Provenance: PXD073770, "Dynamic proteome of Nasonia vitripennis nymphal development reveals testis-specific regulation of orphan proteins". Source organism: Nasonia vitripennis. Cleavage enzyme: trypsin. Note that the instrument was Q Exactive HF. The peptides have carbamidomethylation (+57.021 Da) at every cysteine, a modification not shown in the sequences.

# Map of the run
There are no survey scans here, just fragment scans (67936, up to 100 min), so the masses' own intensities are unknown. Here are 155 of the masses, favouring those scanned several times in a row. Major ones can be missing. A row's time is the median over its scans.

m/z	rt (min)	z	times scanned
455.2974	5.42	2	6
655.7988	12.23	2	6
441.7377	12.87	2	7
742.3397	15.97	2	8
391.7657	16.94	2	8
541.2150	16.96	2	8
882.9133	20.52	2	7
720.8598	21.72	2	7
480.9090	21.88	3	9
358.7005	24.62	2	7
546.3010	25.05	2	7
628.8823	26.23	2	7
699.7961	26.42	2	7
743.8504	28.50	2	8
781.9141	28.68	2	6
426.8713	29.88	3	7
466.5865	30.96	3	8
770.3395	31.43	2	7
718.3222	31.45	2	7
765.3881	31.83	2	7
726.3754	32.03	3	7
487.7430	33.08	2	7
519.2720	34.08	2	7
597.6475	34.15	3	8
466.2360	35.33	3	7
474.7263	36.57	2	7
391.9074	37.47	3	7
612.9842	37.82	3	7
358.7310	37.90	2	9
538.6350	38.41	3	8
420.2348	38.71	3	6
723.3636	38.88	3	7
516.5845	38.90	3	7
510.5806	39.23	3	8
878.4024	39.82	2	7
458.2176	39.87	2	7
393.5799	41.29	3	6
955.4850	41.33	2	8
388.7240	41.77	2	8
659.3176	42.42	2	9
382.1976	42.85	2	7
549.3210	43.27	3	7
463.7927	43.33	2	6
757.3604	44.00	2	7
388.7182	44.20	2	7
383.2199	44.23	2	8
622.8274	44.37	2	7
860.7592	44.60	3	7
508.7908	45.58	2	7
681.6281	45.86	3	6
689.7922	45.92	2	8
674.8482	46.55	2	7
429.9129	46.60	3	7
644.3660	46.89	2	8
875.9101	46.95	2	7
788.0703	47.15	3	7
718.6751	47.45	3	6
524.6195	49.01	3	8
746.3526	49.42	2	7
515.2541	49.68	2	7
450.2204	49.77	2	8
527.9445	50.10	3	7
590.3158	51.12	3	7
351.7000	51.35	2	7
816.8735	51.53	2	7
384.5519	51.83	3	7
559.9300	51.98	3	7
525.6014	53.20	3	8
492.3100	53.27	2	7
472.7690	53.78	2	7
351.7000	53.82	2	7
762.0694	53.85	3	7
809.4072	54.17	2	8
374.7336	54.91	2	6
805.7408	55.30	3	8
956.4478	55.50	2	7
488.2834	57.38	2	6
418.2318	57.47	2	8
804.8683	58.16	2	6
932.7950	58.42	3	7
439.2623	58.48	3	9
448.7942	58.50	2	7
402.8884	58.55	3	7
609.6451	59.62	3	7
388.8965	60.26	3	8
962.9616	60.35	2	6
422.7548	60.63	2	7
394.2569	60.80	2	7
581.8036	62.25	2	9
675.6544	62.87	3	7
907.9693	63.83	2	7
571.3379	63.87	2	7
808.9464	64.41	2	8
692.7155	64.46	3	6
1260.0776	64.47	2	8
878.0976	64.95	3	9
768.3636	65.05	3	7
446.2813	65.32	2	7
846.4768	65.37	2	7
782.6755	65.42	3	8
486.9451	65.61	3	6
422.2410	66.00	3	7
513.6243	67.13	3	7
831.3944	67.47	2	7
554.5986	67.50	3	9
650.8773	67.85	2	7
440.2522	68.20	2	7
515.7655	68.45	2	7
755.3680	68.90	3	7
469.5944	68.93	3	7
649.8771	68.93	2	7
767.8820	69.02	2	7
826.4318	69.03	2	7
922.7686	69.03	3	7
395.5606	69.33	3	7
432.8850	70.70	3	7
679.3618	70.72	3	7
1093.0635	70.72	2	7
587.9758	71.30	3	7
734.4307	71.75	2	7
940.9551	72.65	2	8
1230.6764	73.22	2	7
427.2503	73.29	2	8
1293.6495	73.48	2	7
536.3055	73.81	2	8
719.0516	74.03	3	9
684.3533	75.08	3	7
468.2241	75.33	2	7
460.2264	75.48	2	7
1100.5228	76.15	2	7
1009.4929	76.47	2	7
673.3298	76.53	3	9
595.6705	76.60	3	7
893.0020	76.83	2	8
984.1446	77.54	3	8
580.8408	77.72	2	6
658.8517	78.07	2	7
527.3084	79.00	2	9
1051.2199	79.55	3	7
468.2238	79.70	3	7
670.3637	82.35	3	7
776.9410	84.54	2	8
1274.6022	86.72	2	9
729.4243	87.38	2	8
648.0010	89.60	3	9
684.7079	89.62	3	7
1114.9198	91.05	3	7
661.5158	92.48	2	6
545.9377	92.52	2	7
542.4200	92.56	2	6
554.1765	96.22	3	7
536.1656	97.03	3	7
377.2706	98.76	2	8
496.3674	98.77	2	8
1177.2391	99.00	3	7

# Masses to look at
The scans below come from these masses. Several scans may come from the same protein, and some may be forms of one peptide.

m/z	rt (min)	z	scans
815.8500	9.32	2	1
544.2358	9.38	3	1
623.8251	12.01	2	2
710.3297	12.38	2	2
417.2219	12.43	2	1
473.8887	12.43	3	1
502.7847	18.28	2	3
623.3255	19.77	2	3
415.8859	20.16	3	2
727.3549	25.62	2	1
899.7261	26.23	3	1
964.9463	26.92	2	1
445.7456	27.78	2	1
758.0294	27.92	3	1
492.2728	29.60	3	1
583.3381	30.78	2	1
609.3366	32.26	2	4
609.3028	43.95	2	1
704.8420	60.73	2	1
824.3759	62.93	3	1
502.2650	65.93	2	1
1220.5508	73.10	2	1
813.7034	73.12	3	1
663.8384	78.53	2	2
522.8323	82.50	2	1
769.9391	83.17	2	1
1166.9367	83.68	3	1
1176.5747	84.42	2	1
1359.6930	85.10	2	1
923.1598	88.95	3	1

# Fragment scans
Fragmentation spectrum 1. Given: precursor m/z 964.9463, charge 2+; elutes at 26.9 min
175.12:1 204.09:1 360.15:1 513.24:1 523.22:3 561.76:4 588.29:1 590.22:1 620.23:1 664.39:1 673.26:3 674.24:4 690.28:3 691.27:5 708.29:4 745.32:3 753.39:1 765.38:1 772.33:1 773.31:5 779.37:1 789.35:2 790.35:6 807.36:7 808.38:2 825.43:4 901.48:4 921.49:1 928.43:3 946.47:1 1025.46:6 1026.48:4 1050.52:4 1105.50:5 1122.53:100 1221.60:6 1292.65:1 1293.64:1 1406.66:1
Ions assigned: 175.12 y1 +R; 588.29 y5; 928.43 y8 +PNE; 1025.46 y9 +P; 513.24 y9^2; 1122.53 y10 +P; 561.76 y10^2; 1221.60 y11 +V; 1292.65 y12 +A; 1406.66 y13 +N; 360.15 b4; 523.22 b5 +Y; 708.29 b7 +NA; 807.36 b8 +V; 1105.50 y10-17; 620.23 b6-17; 690.28 b7-18; 691.27 b7-17; 789.35 b8-18; 790.35 b8-17; 779.37 a8
Possible identities: {"TSGNYNAVPPPNENANNR": "high, 99%"}

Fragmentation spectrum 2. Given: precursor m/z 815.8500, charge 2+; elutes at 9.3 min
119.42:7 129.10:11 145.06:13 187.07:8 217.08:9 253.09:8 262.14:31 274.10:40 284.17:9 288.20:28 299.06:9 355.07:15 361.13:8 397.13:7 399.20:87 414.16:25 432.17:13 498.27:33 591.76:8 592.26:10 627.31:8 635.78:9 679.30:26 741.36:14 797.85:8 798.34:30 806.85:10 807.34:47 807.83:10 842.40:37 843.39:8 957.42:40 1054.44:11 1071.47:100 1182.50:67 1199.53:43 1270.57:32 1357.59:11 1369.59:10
Ions assigned: 262.14 y2 +DK; 399.20 y3 +H; 498.27 y4 +V; 627.31 y5 +E; 741.36 y6 +N; 842.40 y7 +T; 957.42 y8 +D; 1071.47 y9 +N; 1199.53 y10 +Q; 1270.57 y11 +A; 635.78 y11^2; 1357.59 y12 +S; 679.30 y12^2; 145.06 b2 +SG; 274.10 b3 +E; 361.13 b4 +S; 432.17 b5 +A; 129.10 y1-18; 1054.44 y9-17; 1182.50 y10-17; 414.16 b5-18; 187.07 int. GE; 217.08 int. ES; 253.09 int. HD
Possible identities: {"SGESAQNDTNEVHDK": "high, 99%"}

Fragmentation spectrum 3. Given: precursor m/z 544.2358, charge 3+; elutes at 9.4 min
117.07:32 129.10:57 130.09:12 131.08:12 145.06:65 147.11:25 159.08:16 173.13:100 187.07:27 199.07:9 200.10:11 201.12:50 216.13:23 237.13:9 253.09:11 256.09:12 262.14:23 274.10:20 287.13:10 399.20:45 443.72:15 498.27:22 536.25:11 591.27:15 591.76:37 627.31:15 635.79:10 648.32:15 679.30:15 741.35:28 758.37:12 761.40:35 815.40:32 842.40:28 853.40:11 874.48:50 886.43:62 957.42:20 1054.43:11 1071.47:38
Same neutral mass as scan 2, in a different charge state and at about the same time. The peaks in common include scan 2's y4, y5, y6, y7, y8, y9, y11^2 and y12^2.
Ions assigned: 147.11 y1 +K; 262.14 y2 +D; 399.20 y3 +H; 200.10 y3^2; 498.27 y4 +V; 627.31 y5 +E; 741.35 y6 +N; 842.40 y7 +T; 957.42 y8 +D; 1071.47 y9 +N; 635.79 y11^2 +AQ; 679.30 y12^2 +S; 145.06 b2 +SG; 274.10 b3 +E; 129.10 y1-18; 130.09 y1-17; 1054.43 y9-17; 591.27 y10-18^2; 591.76 y10-17^2; 256.09 b3-18; 117.07 a2; 131.08 int. SA-28; 159.08 int. SA; 187.07 int. GE; 237.13 int. VH; 253.09 int. HD; 287.13 int. SAQ
Possible identities: {"SGESAQNDTNEVHDK": "high, 99%"}

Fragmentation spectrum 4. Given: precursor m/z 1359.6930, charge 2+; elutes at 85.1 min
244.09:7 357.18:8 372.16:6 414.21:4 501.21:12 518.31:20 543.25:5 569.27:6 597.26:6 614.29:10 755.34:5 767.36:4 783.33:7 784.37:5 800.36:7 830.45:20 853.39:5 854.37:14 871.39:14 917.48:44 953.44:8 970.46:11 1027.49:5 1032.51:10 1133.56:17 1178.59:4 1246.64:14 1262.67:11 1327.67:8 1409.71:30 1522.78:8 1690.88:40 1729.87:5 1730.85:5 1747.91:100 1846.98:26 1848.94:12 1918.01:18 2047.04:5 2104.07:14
Ions assigned: -
Possible identities: no confident match

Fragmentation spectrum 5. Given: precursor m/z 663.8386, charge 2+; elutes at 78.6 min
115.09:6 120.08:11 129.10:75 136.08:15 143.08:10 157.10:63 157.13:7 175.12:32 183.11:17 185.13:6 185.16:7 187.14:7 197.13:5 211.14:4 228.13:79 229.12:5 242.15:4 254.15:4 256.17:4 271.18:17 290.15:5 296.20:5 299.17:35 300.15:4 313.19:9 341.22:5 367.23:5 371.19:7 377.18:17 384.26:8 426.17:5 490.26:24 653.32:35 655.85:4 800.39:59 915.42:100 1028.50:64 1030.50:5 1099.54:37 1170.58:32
Ions assigned: 175.12 y1 +R; 290.15 y2 +D; 377.18 y3 +S; 490.26 y4 +L; 653.32 y5 +Y; 800.39 y6 +F; 915.42 y7 +D; 1028.50 y8 +L; 1099.54 y9 +A; 1170.58 y10 +A; 157.10 b2 +GV; 228.13 b3 +A; 299.17 b4 +A; 129.10 a2; 271.18 a4; 115.09 int. AA-28; 143.08 int. AA; 157.13 int. AL-28; 185.13 int. AL; 229.12 int. LD; 242.15 int. VAA; 256.17 int. AAL; 300.15 int. ALD; 371.19 int. AALD; 426.17 int. DFY; 120.08 imm(F); 136.08 imm(Y)
Possible identities: {"GVAALDFYLSDR": "high, 99%"}

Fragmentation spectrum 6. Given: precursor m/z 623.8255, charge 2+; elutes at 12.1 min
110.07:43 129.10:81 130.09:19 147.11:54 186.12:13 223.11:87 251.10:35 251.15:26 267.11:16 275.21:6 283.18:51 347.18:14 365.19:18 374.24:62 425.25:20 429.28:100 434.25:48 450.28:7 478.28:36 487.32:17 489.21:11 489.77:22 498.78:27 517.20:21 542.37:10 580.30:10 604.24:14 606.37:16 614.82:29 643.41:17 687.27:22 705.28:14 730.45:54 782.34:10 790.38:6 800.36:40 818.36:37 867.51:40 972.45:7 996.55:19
Ions assigned: 147.11 y1 +K; 275.21 y2 +K; 429.28 y4 +PG; 542.37 y5 +L; 643.41 y6 +T; 730.45 y7 +S; 867.51 y8 +H; 434.25 y8^2; 996.55 y9 +E; 498.78 y9^2; 580.30 y10^2 +Y; 251.10 b2 +SY; 517.20 b4 +EH; 604.24 b5 +S; 705.28 b6 +T; 818.36 b7 +L; 972.45 b9 +PG; 129.10 y1-18; 130.09 y1-17; 425.25 y8-18^2; 489.77 y9-18^2; 687.27 b6-18; 800.36 b7-18; 223.11 a2; 489.21 a4; 790.38 a7; 614.82 parent-18^2; 186.12 int. GK; 267.11 int. EH; 283.18 int. PGK; 110.07 imm(H)
Possible identities: {"SYEHSTLPGKK": "high, 99%"}

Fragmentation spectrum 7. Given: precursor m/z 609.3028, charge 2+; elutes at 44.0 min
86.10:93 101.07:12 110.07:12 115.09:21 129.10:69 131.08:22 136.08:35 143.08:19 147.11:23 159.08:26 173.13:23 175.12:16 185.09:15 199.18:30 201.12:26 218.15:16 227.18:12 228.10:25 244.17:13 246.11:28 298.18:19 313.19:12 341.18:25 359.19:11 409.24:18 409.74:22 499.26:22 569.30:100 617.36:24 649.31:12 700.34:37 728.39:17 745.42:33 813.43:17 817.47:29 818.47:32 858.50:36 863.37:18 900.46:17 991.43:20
Ions assigned: 147.11 y1 +K; 244.17 y2 +P; 569.30 y6; 700.34 y7 +M; 813.43 y8 +L; 900.46 y9 +S; 499.26 y10^2 +P; 649.31 b6; 129.10 y1-18; 341.18 y3-17; 298.18 int. PSL; 86.10 imm(L/I); 136.08 imm(Y)
Possible identities: {"YGPSLMPGGNPK": "high, 99%"}
Apparently also in the isolation window: SASLLQTQGIAK, charge 2, m/z 608.85; its peaks: 159.08 b2; 218.15 y2; 246.11 b3; 359.19 b4; 617.36 y6; 745.42 y7; 858.50 y8

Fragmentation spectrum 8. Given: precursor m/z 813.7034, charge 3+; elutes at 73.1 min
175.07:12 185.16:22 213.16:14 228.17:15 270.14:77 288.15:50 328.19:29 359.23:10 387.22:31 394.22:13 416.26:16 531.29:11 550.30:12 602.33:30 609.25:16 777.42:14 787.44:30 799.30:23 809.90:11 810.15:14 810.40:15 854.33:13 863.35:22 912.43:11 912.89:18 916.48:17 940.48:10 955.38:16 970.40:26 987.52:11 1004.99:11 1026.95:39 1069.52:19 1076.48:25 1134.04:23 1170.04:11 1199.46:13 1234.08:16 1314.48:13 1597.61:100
Ions assigned: 609.25 y5; 854.33 y7 +NM; 955.38 y8 +T; 1199.46 y10 +DE; 1314.48 y11 +D; 1597.61 y13 +PW; 799.30 y13^2; 863.35 y14^2 +K; 912.89 y15^2 +V; 970.40 y16^2 +D; 1026.95 y17^2 +I; 1076.48 y18^2 +V; 175.07 b2 +SS; 288.15 b3 +I; 387.22 b4 +V; 270.14 b3-18; 359.23 a4; 185.16 int. IV-28; 213.16 int. IV; 228.17 int. VK; 328.19 int. VID
Possible identities: {"SSIVIDVKPWDDETNMSDMEK": "high, 99%"}

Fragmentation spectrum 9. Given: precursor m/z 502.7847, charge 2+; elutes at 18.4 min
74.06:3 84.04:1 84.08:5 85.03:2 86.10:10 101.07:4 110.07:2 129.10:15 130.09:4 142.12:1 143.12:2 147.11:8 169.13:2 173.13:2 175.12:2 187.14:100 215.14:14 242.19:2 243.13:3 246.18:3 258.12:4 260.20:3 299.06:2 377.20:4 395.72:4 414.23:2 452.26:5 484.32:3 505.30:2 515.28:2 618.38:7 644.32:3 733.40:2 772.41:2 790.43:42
Ions assigned: 147.11 y1 +K; 377.20 y3 +TE; 505.30 y4 +K; 618.38 y5 +L; 733.40 y6 +D; 790.43 y7 +G; 395.72 y7^2; 452.26 y8^2 +I; 215.14 b2 +TI; 129.10 y1-18; 130.09 y1-17; 772.41 y7-18; 74.06 a1; 187.14 a2; 242.19 int. LK; 414.23 int. GDLK; 84.04 imm(E-18); 84.08 imm(K-17); 86.10 imm(L/I)
Possible identities: {"TIGDLKTEK": "high, 99%"}

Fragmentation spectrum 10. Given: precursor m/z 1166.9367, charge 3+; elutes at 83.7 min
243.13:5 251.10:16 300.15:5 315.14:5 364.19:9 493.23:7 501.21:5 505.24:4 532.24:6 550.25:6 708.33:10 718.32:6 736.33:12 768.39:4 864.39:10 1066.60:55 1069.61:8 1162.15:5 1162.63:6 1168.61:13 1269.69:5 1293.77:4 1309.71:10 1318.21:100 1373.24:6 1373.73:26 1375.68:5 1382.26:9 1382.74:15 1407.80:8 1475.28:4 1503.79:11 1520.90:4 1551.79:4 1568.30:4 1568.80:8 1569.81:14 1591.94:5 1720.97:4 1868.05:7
Ions assigned: 1066.60 y10; 1293.77 y12 +KV; 1407.80 y13 +N; 1520.90 y14 +L; 1591.94 y15 +A; 1720.97 y16 +E; 1868.05 y17 +F; 1162.15 y22^2; 1269.69 y24^2 +SQ; 1318.21 y25^2 +P; 1382.26 y26^2 +Q; 1475.28 y27^2 +W; 1503.79 y28^2 +G; 1568.30 y29^2 +E; 251.10 b2 +SY; 364.19 b3 +I; 493.23 b4 +E; 550.25 b5 +G; 736.33 b6 +W; 864.39 b7 +Q; 1309.71 y25-17^2; 1373.24 y26-18^2; 1373.73 y26-17^2; 532.24 b5-18; 718.32 b6-18; 708.33 a6; 243.13 int. IE; 300.15 int. IEG; 315.14 int. WQ; 501.21 int. EGWQ; 1568.80 y29^2 13C
Possible identities: {"SYIEGWQPSQADVAVFEALNKVPTAATSHLLR": "fairly high, 90%"}

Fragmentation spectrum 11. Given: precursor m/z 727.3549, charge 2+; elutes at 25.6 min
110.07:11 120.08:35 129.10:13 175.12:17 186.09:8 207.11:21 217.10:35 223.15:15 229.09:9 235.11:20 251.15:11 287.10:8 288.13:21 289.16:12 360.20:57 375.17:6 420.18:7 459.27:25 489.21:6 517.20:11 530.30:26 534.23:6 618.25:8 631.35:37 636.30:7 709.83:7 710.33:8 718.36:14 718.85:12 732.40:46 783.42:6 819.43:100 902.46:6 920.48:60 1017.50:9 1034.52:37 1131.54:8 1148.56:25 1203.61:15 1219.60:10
Ions assigned: 175.12 y1 +R; 289.16 y2 +N; 360.20 y3 +A; 459.27 y4 +V; 530.30 y5 +A; 631.35 y6 +T; 732.40 y7 +T; 819.43 y8 +S; 920.48 y9 +T; 1034.52 y10 +N; 1148.56 y11 +N; 1219.60 y12 +A; 235.11 b2 +FS; 420.18 b4 +AN; 534.23 b5 +N; 902.46 y9-18; 1017.50 y10-17; 1131.54 y11-17; 217.10 b2-18; 288.13 b3-18; 517.20 b5-17; 618.25 b6-17; 207.11 a2; 186.09 int. AN; 229.09 int. NN; 120.08 imm(F)
Possible identities: {"FSANNTSTTAVANR": "high, 99%"}

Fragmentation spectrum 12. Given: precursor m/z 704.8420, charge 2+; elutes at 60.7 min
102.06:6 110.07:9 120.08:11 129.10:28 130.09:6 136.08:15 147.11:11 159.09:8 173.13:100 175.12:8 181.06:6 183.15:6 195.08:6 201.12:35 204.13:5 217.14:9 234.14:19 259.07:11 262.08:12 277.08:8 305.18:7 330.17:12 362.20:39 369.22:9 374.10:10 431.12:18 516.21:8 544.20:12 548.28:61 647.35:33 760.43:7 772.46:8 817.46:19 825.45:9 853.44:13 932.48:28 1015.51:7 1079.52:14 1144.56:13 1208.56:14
Ions assigned: 147.11 y1 +K; 234.14 y2 +S; 305.18 y3 +A; 362.20 y4 +G; 548.28 y5 +W; 647.35 y6 +V; 760.43 y7 +L; 817.46 y8 +G; 932.48 y9 +D; 1079.52 y10 +M[Oxidation]; 1208.56 y11 +E; 201.12 b2 +SI; 330.17 b3 +E; 129.10 y1-18; 130.09 y1-17; 1144.56 y11-64; 173.13 a2; 259.07 int. EM[Oxidation]-18; 277.08 int. EM[Oxidation]; 102.06 imm(E); 159.09 imm(W)
Possible identities: {"SIEM[Oxidation]DGLVWGASK": "high, 99%"}

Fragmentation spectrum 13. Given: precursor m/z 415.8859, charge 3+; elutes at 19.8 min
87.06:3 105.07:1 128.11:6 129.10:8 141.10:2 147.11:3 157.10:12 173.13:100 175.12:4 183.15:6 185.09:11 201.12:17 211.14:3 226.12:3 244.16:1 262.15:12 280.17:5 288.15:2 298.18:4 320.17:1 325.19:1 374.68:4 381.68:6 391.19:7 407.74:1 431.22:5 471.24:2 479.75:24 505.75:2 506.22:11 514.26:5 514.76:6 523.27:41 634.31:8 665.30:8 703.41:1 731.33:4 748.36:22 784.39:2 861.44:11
Ions assigned: 175.12 y1 +R; 262.15 y2 +S; 391.19 y3 +E; 506.22 y4 +D; 634.31 y5 +K; 748.36 y6 +N; 374.68 y6^2; 861.44 y7 +L; 431.22 y7^2; 479.75 y8^2 +P; 320.17 y8^3; 523.27 y9^2 +S; 201.12 b2 +SI; 288.15 b3 +S; 731.33 y6-17; 471.24 y8-17^2; 514.26 y9-18^2; 514.76 y9-17^2; 173.13 a2; 157.10 int. SP-28; 183.15 int. PL-28; 185.09 int. SP; 211.14 int. PL; 280.17 int. ISP-18; 298.18 int. ISP; 325.19 int. PLN; 87.06 imm(N)
Possible identities: {"SISPLNKDESR": "high, 99%"}

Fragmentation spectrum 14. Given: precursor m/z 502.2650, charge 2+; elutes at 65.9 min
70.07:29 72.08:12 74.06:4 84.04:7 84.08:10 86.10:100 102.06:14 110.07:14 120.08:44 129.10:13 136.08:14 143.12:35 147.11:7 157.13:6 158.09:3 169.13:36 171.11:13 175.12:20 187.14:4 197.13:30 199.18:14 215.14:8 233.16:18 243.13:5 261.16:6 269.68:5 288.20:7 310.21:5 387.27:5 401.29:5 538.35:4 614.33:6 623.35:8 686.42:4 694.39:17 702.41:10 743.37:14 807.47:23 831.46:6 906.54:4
Ions assigned: 175.12 y1 +R; 614.33 y4 +LYY; 743.37 y5 +E; 261.16 b2 +FL; 158.09 y1-17; 233.16 a2; 84.04 imm(E-18); 86.10 imm(L/I); 102.06 imm(E); 120.08 imm(F); 136.08 imm(Y)
Possible identities: {"FLELYYR": "low, 50%"}

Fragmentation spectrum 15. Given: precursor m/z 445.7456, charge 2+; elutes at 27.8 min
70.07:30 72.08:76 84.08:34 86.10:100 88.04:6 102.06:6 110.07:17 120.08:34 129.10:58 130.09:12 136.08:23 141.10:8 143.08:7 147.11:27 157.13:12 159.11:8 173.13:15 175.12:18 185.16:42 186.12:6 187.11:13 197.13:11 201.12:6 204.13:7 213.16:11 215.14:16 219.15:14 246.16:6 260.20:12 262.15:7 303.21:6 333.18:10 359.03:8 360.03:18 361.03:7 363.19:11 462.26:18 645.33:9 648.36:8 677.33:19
Ions assigned: 147.11 y1 +K; 363.19 y3 +SE; 462.26 y4 +V; 648.36 y6 +SV; 129.10 y1-18; 130.09 y1-17; 102.06 a1; 215.14 a2; 72.08 imm(V); 84.08 imm(K-17); 86.10 imm(L/I)
Possible identities: {"ELSVVSEK": "medium, 70%", "EISVVSEK": "very low, 30%"}
Mass alone cannot separate the I and L versions.

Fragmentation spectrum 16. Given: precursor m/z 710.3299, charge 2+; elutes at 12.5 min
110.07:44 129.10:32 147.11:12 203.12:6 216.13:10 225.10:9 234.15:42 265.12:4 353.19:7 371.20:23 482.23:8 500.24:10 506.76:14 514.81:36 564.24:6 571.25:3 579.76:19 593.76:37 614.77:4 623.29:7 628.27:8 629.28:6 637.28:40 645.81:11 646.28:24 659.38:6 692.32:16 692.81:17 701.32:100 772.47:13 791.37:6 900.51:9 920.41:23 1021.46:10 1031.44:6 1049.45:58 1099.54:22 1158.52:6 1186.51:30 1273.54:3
Ions assigned: 147.11 y1 +K; 234.15 y2 +S; 371.20 y3 +H; 500.24 y4 +E; 629.28 y5 +E; 506.76 y8^2 +RLN; 645.81 y10^2 +YD; 564.24 b4; 791.37 b6 +LN; 920.41 b7 +E; 1049.45 b8 +E; 1186.51 b9 +H; 593.76 b9^2; 1273.54 b10 +S; 637.28 b10^2; 129.10 y1-18; 216.13 y2-18; 353.19 y3-18; 482.23 y4-18; 1031.44 b8-18; 628.27 b10-18^2; 265.12 a2; 1021.46 a8; 1158.52 a9; 701.32 parent-18^2; 225.10 int. HS; 110.07 imm(H)
Possible identities: {"EYDRLNEEHSK": "high, 99%"}

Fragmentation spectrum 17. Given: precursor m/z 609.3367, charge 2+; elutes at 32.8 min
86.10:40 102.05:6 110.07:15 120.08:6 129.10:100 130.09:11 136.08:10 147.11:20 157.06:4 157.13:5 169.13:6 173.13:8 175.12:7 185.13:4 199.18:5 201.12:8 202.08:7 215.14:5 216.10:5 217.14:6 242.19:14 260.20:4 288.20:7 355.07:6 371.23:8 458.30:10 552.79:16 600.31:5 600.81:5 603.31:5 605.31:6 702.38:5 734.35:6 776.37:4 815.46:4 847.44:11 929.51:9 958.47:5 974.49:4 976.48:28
Ions assigned: 147.11 y1 +K; 605.31 y5; 734.35 y6 +E; 847.44 y7 +L; 976.48 y8 +E; 552.79 y9^2 +K; 242.19 b2 +LK; 371.23 b3 +E; 129.10 y1-18; 130.09 y1-17; 958.47 y8-18; 86.10 imm(L/I); 102.05 imm(E)
Possible identities: {"LKELESELEK": "high, 98%"}

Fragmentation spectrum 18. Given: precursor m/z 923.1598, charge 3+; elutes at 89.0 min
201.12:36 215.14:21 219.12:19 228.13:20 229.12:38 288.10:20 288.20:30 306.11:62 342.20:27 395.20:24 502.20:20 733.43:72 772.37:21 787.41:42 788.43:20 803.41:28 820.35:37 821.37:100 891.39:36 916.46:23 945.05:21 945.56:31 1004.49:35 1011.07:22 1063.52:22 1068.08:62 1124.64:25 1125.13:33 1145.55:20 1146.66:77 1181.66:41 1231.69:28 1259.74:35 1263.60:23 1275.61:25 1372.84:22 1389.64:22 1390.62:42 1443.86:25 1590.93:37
Ions assigned: 733.43 y7; 1146.66 y11; 1259.74 y12 +I; 1372.84 y13 +L; 1443.86 y14 +A; 1590.93 y15 +F; 945.05 y18^2 +AQV; 1068.08 y20^2 +DM; 1124.64 y21^2 +I; 1181.66 y22^2 +N; 306.11 b3 +ASM[Oxidation]; 288.10 b3-18; 502.20 b5-17; 945.56 y18^2 13C
Possible identities: {"ASM[Oxidation]VNIDMAQVFALIGEKVPTFAGIK isolated at M+1": "fairly high, 90%"}

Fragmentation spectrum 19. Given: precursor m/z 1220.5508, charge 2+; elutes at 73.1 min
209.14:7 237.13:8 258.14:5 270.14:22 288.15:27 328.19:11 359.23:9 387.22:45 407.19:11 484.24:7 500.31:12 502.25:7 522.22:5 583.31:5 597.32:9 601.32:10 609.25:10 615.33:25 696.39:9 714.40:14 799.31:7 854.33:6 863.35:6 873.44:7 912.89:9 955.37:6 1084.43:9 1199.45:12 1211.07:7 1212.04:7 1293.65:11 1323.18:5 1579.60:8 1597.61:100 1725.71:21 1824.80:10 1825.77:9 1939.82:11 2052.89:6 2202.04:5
Ions assigned: 407.19 y3 +MEK; 522.22 y4 +D; 609.25 y5 +S; 854.33 y7 +NM; 1084.43 y9 +ET; 1199.45 y10 +D; 1597.61 y13 +PWD; 799.31 y13^2; 1725.71 y14 +K; 863.35 y14^2; 912.89 y15^2 +V; 1939.82 y16 +D; 2052.89 y17 +I; 288.15 b3 +SSI; 387.22 b4 +V; 500.31 b5 +I; 615.33 b6 +D; 714.40 b7 +V; 258.14 y2-18; 1579.60 y13-18; 270.14 b3-18; 597.32 b6-18; 696.39 b7-18; 359.23 a4; 328.19 int. VID
Possible identities: {"SSIVIDVKPWDDETNMSDMEK isolated at M+1": "high, 99%"}

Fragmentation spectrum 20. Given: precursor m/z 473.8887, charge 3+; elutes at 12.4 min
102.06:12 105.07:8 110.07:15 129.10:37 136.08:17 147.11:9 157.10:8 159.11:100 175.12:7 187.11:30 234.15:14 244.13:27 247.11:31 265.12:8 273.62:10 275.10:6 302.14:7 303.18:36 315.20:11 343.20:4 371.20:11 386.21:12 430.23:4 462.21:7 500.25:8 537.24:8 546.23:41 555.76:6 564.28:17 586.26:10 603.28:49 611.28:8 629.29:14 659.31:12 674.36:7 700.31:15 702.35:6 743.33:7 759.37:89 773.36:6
Same neutral mass as scan 16, at another charge and at about the same time. Recurring here: that scan's y1, y2, y3, y4 and y5.
Ions assigned: 147.11 y1 +K; 234.15 y2 +S; 371.20 y3 +H; 500.25 y4 +E; 629.29 y5 +E; 743.33 y6 +N; 564.28 y9^2 +DRL; 129.10 y1-18; 611.28 y5-18; 555.76 y9-17^2; 275.10 b2-18; 546.23 b4-18; 273.62 b4-18^2; 659.31 b5-18; 773.36 b6-18; 102.06 a1; 265.12 a2; 110.07 imm(H); 136.08 imm(Y)
Possible identities: {"EYDRLNEEHSK": "high, 99%"}
Apparently also in the isolation window: SVGVQGDQR, charge 2, m/z 473.24; its peaks: 175.12 y1; 187.11 b2; 244.13 b3; 303.18 y2; 343.20 b4; 603.28 y5; 702.35 y6; 759.37 y7

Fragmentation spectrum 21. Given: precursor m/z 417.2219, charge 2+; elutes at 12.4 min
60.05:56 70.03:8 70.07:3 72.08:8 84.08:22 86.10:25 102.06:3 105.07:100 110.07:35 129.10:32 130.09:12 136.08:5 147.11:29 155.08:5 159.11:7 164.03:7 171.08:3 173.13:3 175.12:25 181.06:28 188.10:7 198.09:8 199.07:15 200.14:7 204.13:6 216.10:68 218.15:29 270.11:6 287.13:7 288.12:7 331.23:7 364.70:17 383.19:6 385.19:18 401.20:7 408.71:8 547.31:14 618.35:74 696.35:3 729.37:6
Ions assigned: 147.11 y1 +K; 218.15 y2 +A; 331.23 y3 +L; 547.31 y5 +ES; 618.35 y6 +A; 216.10 b2 +SQ; 287.13 b3 +A; 129.10 y1-18; 130.09 y1-17; 200.14 y2-18; 729.37 y7-17; 364.70 y7-18^2; 198.09 b2-18; 199.07 b2-17; 270.11 b3-17; 60.05 a1; 188.10 a2; 408.71 parent-17^2; 288.12 int. AES; 401.20 int. AESL; 84.08 imm(K-17); 86.10 imm(L/I); 102.06 imm(E)
Possible identities: {"SQAESLAK": "high, 99%"}

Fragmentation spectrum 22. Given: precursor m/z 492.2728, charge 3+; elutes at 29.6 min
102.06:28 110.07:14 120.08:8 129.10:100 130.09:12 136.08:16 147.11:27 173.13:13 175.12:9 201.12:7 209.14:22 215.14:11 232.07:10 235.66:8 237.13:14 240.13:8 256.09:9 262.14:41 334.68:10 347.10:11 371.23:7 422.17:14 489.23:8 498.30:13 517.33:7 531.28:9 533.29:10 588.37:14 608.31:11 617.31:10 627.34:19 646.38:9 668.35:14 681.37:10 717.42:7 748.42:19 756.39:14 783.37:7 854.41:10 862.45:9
Against scan 17, the neutral mass is about 257.14 Da heavier. Recurring here: that scan's b3 and y1. Shifted by that mass, divided by the ion's charge: that scan's y5 to 862.45 (y7 here), y9^2 to 681.37 (y11^2 here).
Ions assigned: 147.11 y1 +K; 533.29 y4 +EKE; 646.38 y5 +L; 862.45 y7 +SE; 617.31 y10^2 +ELE; 681.37 y11^2 +K; 371.23 b3 +LKE; 129.10 y1-18; 130.09 y1-17; 608.31 y10-18^2; 102.06 imm(E)
Possible identities: {"LKELESELEKEK": "high, 99%"}

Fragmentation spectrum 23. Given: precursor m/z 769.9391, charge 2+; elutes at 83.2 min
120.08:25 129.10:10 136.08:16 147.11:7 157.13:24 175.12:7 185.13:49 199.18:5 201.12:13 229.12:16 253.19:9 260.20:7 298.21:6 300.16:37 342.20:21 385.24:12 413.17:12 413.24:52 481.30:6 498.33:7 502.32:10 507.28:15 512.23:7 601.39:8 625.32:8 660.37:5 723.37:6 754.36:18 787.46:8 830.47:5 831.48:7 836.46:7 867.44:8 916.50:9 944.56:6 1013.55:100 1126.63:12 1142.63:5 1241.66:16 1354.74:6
Ions assigned: 147.11 y1 +K; 260.20 y2 +I; 502.32 y4 +LE; 601.39 y5 +V; 787.46 y7 +AD; 916.50 y8 +E; 1013.55 y9 +P; 507.28 y9^2; 1126.63 y10 +L; 1241.66 y11 +D; 1354.74 y12 +L; 185.13 b2 +IA; 298.21 b3 +L; 413.24 b4 +D; 129.10 y1-18; 157.13 a2; 385.24 a4; 201.12 int. LD-28; 229.12 int. LD; 300.16 int. ALD; 342.20 int. LDL; 413.17 int. PEAD; 512.23 int. PEADV; 625.32 int. PEADVL
Possible identities: {"IALDLPEADVLEIK": "high, 99%"}

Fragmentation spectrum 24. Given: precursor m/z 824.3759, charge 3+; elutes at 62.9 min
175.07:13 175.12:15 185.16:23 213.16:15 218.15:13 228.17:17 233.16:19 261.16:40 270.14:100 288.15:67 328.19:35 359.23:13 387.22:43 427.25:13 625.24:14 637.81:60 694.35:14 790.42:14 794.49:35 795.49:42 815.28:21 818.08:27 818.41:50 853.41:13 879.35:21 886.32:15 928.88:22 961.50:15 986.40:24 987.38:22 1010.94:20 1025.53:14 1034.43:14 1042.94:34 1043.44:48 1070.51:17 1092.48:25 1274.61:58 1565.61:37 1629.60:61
Compared with scan 8, the neutral mass is about 32.02 Da heavier. Shared peaks include that scan's b2, b3 and b4. Moved by the same mass, divided by the ion's charge: scan 8's y8 to 987.38, y13 to 1629.60, y14^2 to 879.35, y15^2 to 928.88, y16^2 to 986.40.
Ions assigned: 625.24 y5; 886.32 y7 +NM[Oxidation]; 987.38 y8 +T; 1629.60 y13; 879.35 y14^2 +K; 928.88 y15^2 +V; 986.40 y16^2 +D; 1042.94 y17^2 +I; 1092.48 y18^2 +V; 175.07 b2 +SS; 288.15 b3 +I; 387.22 b4 +V; 1565.61 y13-64; 1010.94 y17-64^2; 1034.43 y17-17^2; 270.14 b3-18; 359.23 a4; 185.16 int. IV-28; 213.16 int. IV; 228.17 int. VK; 328.19 int. VID; 427.25 int. VIDV; 1043.44 y17^2 13C
Possible identities: {"SSIVIDVKPWDDETNM[Oxidation]SDM[Oxidation]EK": "fairly high, 90%"}

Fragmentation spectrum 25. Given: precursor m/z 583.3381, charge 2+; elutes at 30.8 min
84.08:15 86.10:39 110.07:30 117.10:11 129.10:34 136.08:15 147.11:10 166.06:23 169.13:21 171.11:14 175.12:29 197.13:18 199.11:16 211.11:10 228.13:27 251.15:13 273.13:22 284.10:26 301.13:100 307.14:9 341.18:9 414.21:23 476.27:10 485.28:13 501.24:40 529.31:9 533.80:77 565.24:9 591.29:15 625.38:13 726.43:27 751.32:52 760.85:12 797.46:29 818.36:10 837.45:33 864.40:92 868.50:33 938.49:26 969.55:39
Ions assigned: 175.12 y1 +R; 625.38 y5; 726.43 y6 +T; 797.46 y7 +A; 868.50 y8 +A; 969.55 y9 +T; 485.28 y9^2; 533.80 y10^2 +P; 197.13 b2 +VP; 476.27 y9-18^2; 169.13 a2; 341.18 int. PTAA; 86.10 imm(L/I); 110.07 imm(H)
Possible identities: {"VPTAATSHLLR": "high, 99%"}
Apparently also in the isolation window: YHLCSPMTR, charge 2, m/z 582.77; its peaks: 301.13 b2; 414.21 b3; 591.29 y5; 751.32 y6; 864.40 y7

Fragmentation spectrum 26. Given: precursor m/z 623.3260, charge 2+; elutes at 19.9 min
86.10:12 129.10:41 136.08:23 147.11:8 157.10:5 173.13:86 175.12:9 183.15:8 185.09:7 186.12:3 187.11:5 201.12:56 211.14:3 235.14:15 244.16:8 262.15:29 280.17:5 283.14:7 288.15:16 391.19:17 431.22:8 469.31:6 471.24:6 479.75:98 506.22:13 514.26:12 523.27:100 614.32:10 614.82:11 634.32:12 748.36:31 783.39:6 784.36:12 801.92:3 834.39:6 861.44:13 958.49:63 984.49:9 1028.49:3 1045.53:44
Same neutral mass as scan 13, in a different charge state and at about the same time. Shared peaks include scan 13's y3, y4, y5, y6, y7, y7^2, y8^2 and y9^2.
Ions assigned: 175.12 y1 +R; 262.15 y2 +S; 391.19 y3 +E; 506.22 y4 +D; 634.32 y5 +K; 748.36 y6 +N; 861.44 y7 +L; 431.22 y7^2; 958.49 y8 +P; 479.75 y8^2; 1045.53 y9 +S; 523.27 y9^2; 201.12 b2 +SI; 288.15 b3 +S; 471.24 y8-17^2; 1028.49 y9-17; 514.26 y9-18^2; 173.13 a2; 614.32 parent-18^2; 614.82 parent-17^2; 157.10 int. SP-28; 183.15 int. PL-28; 185.09 int. SP; 211.14 int. PL; 86.10 imm(L/I)
Possible identities: {"SISPLNKDESR": "high, 99%"}

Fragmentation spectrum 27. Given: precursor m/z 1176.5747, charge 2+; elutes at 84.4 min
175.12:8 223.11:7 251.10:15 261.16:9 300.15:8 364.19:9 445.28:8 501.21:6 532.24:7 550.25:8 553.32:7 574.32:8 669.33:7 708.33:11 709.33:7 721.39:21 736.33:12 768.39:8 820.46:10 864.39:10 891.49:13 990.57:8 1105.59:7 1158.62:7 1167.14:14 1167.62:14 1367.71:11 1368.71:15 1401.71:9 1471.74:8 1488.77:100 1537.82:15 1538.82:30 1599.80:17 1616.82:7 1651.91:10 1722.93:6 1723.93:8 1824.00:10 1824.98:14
Compared with scan 10, the neutral mass is about 1146.65 Da lighter. Recurring here: that scan's b2, b3, b5, b6 and b7. Shifted by that mass: that scan's y13 to 261.16 (y2 here), y15 to 445.28 (y4 here), y16 to 574.32 (y5 here), y17 to 721.39 (y6 here).
Ions assigned: 261.16 y2 +NK; 445.28 y4 +AL; 574.32 y5 +E; 721.39 y6 +F; 820.46 y7 +V; 891.49 y8 +A; 990.57 y9 +V; 1105.59 y10 +D; 1488.77 y14; 1616.82 y15 +Q; 251.10 b2 +SY; 364.19 b3 +I; 550.25 b5 +EG; 736.33 b6 +W; 864.39 b7 +Q; 1158.62 y11-18; 1471.74 y14-17; 1599.80 y15-17; 532.24 b5-18; 223.11 a2; 708.33 a6; 300.15 int. IEG; 501.21 int. EGWQ
Possible identities: {"SYIEGWQPSQADVAVFEALNK": "high, 99%"}

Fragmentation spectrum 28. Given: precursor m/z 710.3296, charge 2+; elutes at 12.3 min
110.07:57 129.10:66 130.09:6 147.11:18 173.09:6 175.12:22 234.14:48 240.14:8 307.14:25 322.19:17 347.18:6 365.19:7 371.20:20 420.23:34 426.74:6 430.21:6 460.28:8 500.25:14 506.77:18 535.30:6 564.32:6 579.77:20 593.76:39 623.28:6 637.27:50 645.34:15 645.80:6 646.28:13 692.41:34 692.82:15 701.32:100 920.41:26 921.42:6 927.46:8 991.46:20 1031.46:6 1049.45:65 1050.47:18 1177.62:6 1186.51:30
Same neutral mass as scan 20, in a different charge state and at about the same time. The peaks in common include scan 20's y1, y2, y3 and y4.
Ions assigned: 147.11 y1 +K; 234.14 y2 +S; 371.20 y3 +H; 500.25 y4 +E; 506.77 y8^2; 645.80 y10^2 +YD; 920.41 b7; 1049.45 b8 +E; 1186.51 b9 +H; 593.76 b9^2; 637.27 b10^2 +S; 129.10 y1-18; 130.09 y1-17; 1031.46 b8-18; 701.32 parent-18^2; 110.07 imm(H)
Possible identities: {"EYDRLNEEHSK": "high, 99%"}

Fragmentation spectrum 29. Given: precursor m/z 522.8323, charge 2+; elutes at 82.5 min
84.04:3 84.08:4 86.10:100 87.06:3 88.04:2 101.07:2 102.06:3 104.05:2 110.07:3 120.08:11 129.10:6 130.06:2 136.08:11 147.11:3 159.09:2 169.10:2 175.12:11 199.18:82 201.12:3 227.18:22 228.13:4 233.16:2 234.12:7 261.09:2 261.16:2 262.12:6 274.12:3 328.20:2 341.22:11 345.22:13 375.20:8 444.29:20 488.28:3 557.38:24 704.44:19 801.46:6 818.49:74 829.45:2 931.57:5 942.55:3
Ions assigned: 175.12 y1 +R; 345.22 y3 +GL; 444.29 y4 +V; 557.38 y5 +L; 704.44 y6 +F; 818.49 y7 +N; 931.57 y8 +I; 227.18 b2 +LI; 341.22 b3 +N; 488.28 b4 +F; 328.20 y3-17; 801.46 y7-17; 199.18 a2; 228.13 int. IN; 233.16 int. FL-28; 234.12 int. NF-28; 261.16 int. FL; 262.12 int. NF; 375.20 int. INF; 86.10 imm(L/I); 87.06 imm(N); 120.08 imm(F)
Possible identities: {"LINFLVGLR": "high, 99%"}

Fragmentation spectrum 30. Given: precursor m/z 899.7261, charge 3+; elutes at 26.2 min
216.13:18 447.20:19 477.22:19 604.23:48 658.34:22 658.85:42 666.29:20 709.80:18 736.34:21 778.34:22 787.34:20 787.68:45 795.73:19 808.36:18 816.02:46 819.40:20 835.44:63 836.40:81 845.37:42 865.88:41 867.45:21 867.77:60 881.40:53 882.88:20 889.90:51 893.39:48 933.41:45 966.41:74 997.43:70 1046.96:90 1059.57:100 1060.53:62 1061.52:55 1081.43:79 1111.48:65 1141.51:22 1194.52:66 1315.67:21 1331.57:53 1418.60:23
Ions assigned: 477.22 y4; 966.41 y8; 1081.43 y9 +D; 1194.52 y10 +L; 1331.57 y11 +H; 666.29 y11^2; 1418.60 y12 +S; 709.80 y12^2; 778.34 y13^2 +H; 997.43 y17^2; 1046.96 y18^2 +V; 1111.48 y19^2 +E; 816.02 y21^3 +SH; 604.23 b5; 808.36 b14^2; 865.88 b15^2 +D; 893.39 parent-18^3
Possible identities: {"YSSHEVTEHAHSHLDTEMQGNMR isolated at M+1": "fairly high, 90%"}

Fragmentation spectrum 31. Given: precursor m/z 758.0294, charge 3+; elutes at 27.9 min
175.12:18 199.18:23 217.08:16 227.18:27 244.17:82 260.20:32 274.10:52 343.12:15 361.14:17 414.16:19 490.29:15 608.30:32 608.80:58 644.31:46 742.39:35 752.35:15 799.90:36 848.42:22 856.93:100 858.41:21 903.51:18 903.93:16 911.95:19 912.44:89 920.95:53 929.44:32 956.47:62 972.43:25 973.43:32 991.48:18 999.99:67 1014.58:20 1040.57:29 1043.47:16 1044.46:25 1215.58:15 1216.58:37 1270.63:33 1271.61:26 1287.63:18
Relative to scan 3, this peptide measures about 641.38 Da heavier. Recurring here: scan 3's b3. Moved by the same mass, divided by the ion's charge: scan 3's y2 to 903.51 (y8 here), y3 to 1040.57 (y9 here), y11^2 to 956.47 (y17^2 here), y12^2 to 999.99 (y18^2 here).
Ions assigned: 260.20 y2 +LK; 490.29 y4 +TE; 903.51 y8; 1040.57 y9 +H; 742.39 y13^2; 799.90 y14^2 +D; 856.93 y15^2 +N; 920.95 y16^2 +Q; 956.47 y17^2 +A; 999.99 y18^2 +S; 274.10 b3 +SGE; 361.14 b4 +S; 848.42 y15-17^2; 911.95 y16-18^2; 912.44 y16-17^2; 991.48 y18-17^2; 343.12 b4-18; 414.16 b5-18; 752.35 parent-17^3; 217.08 int. ES
Possible identities: {"SGESAQNDTNEVHDKAVTELK": "high, 99%"}

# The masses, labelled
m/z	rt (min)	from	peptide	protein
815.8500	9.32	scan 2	SGESAQNDTNEVHDK	Endoplasmic reticulum transmembrane protein (K7J2I9)
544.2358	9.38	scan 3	SGESAQNDTNEVHDK	Endoplasmic reticulum transmembrane protein (K7J2I9)
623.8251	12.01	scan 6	SYEHSTLPGKK	Elongation factor 1-beta (A0A7M7G5E6)
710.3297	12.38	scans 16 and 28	EYDRLNEEHSK	Endoplasmic reticulum transmembrane protein (K7J2I9)
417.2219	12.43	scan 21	SQAESLAK	Endoplasmic reticulum transmembrane protein (K7J2I9)
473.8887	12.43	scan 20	EYDRLNEEHSK	Endoplasmic reticulum transmembrane protein (K7J2I9)
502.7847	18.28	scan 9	TIGDLKTEK	Elongation factor 1-beta (A0A7M7G5E6)
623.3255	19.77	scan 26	SISPLNKDESR	Elongation factor 1-beta (A0A7M7G5E6)
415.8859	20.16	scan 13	SISPLNKDESR	Elongation factor 1-beta (A0A7M7G5E6)
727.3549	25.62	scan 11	FSANNTSTTAVANR	Cell division cycle and apoptosis regulator protein 1 (A0A7M7H2P9)
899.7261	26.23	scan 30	YSSHEVTEHAHSHLDTEMQGNMR isolated at M+1	Endoplasmic reticulum transmembrane protein (K7J2I9)
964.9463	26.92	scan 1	TSGNYNAVPPPNENANNR	Cell division cycle and apoptosis regulator protein 1 (A0A7M7H2P9)
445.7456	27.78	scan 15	ELSVVSEK (I or L uncertain)	Cell division cycle and apoptosis regulator protein 1 (A0A7M7H2P9)
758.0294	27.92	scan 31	SGESAQNDTNEVHDKAVTELK	Endoplasmic reticulum transmembrane protein (K7J2I9)
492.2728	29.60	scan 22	LKELESELEKEK	Endoplasmic reticulum transmembrane protein (K7J2I9)
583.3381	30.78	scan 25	VPTAATSHLLR	Elongation factor 1-beta (A0A7M7G5E6)
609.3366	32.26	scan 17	LKELESELEK	Endoplasmic reticulum transmembrane protein (K7J2I9)
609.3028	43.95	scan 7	YGPSLMPGGNPK	6-phosphogluconate dehydrogenase, decarboxylating (A0A7M7GBH5)
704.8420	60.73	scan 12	SIEM[Oxidation]DGLVWGASK	Elongation factor 1-beta (A0A7M7G5E6)
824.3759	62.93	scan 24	SSIVIDVKPWDDETNM[Oxidation]SDM[Oxidation]EK	Elongation factor 1-beta (A0A7M7G5E6)
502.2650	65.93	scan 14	FLELYYR (only a guess)	Cell division cycle and apoptosis regulator protein 1 (A0A7M7H2P9), if the peptide is right
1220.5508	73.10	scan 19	SSIVIDVKPWDDETNMSDMEK isolated at M+1	Elongation factor 1-beta (A0A7M7G5E6)
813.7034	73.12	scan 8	SSIVIDVKPWDDETNMSDMEK	Elongation factor 1-beta (A0A7M7G5E6)
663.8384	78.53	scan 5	GVAALDFYLSDR	Elongation factor 1-beta (A0A7M7G5E6)
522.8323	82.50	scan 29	LINFLVGLR	Cell division cycle and apoptosis regulator protein 1 (A0A7M7H2P9)
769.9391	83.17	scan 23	IALDLPEADVLEIK	Cell division cycle and apoptosis regulator protein 1 (A0A7M7H2P9)
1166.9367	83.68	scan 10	SYIEGWQPSQADVAVFEALNKVPTAATSHLLR	Elongation factor 1-beta (A0A7M7G5E6)
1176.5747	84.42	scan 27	SYIEGWQPSQADVAVFEALNK	Elongation factor 1-beta (A0A7M7G5E6)
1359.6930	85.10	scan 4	unlabelled	-
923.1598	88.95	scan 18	ASM[Oxidation]VNIDMAQVFALIGEKVPTFAGIK isolated at M+1	N-acetylneuraminate lyase (A0A7M7IZJ8)

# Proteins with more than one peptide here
- Scans 1, 11, 15, 23 and 29: 5 peptides of Cell division cycle and apoptosis regulator protein 1 (A0A7M7H2P9). These scans cover residues 219-250, 320-333, 434-442 and 1058-1065 of its 1193 residues. Scan 14 may belong here too.
- Scans 2, 3, 16, 17, 20, 21, 22, 28, 30 and 31: 7 peptides of Endoplasmic reticulum transmembrane protein (100116814, K7J2I9). These scans cover residues 73-95, 154-174, 177-188 and 196-214 of its 225 residues.
- Scans 5, 6, 8, 9, 10, 12, 13, 19, 24, 25, 26 and 27: 9 peptides of Elongation factor 1-beta (A0A7M7G5E6). These scans cover residues 2-54, 61-82, 133-153 and 157-169 of its 218 residues.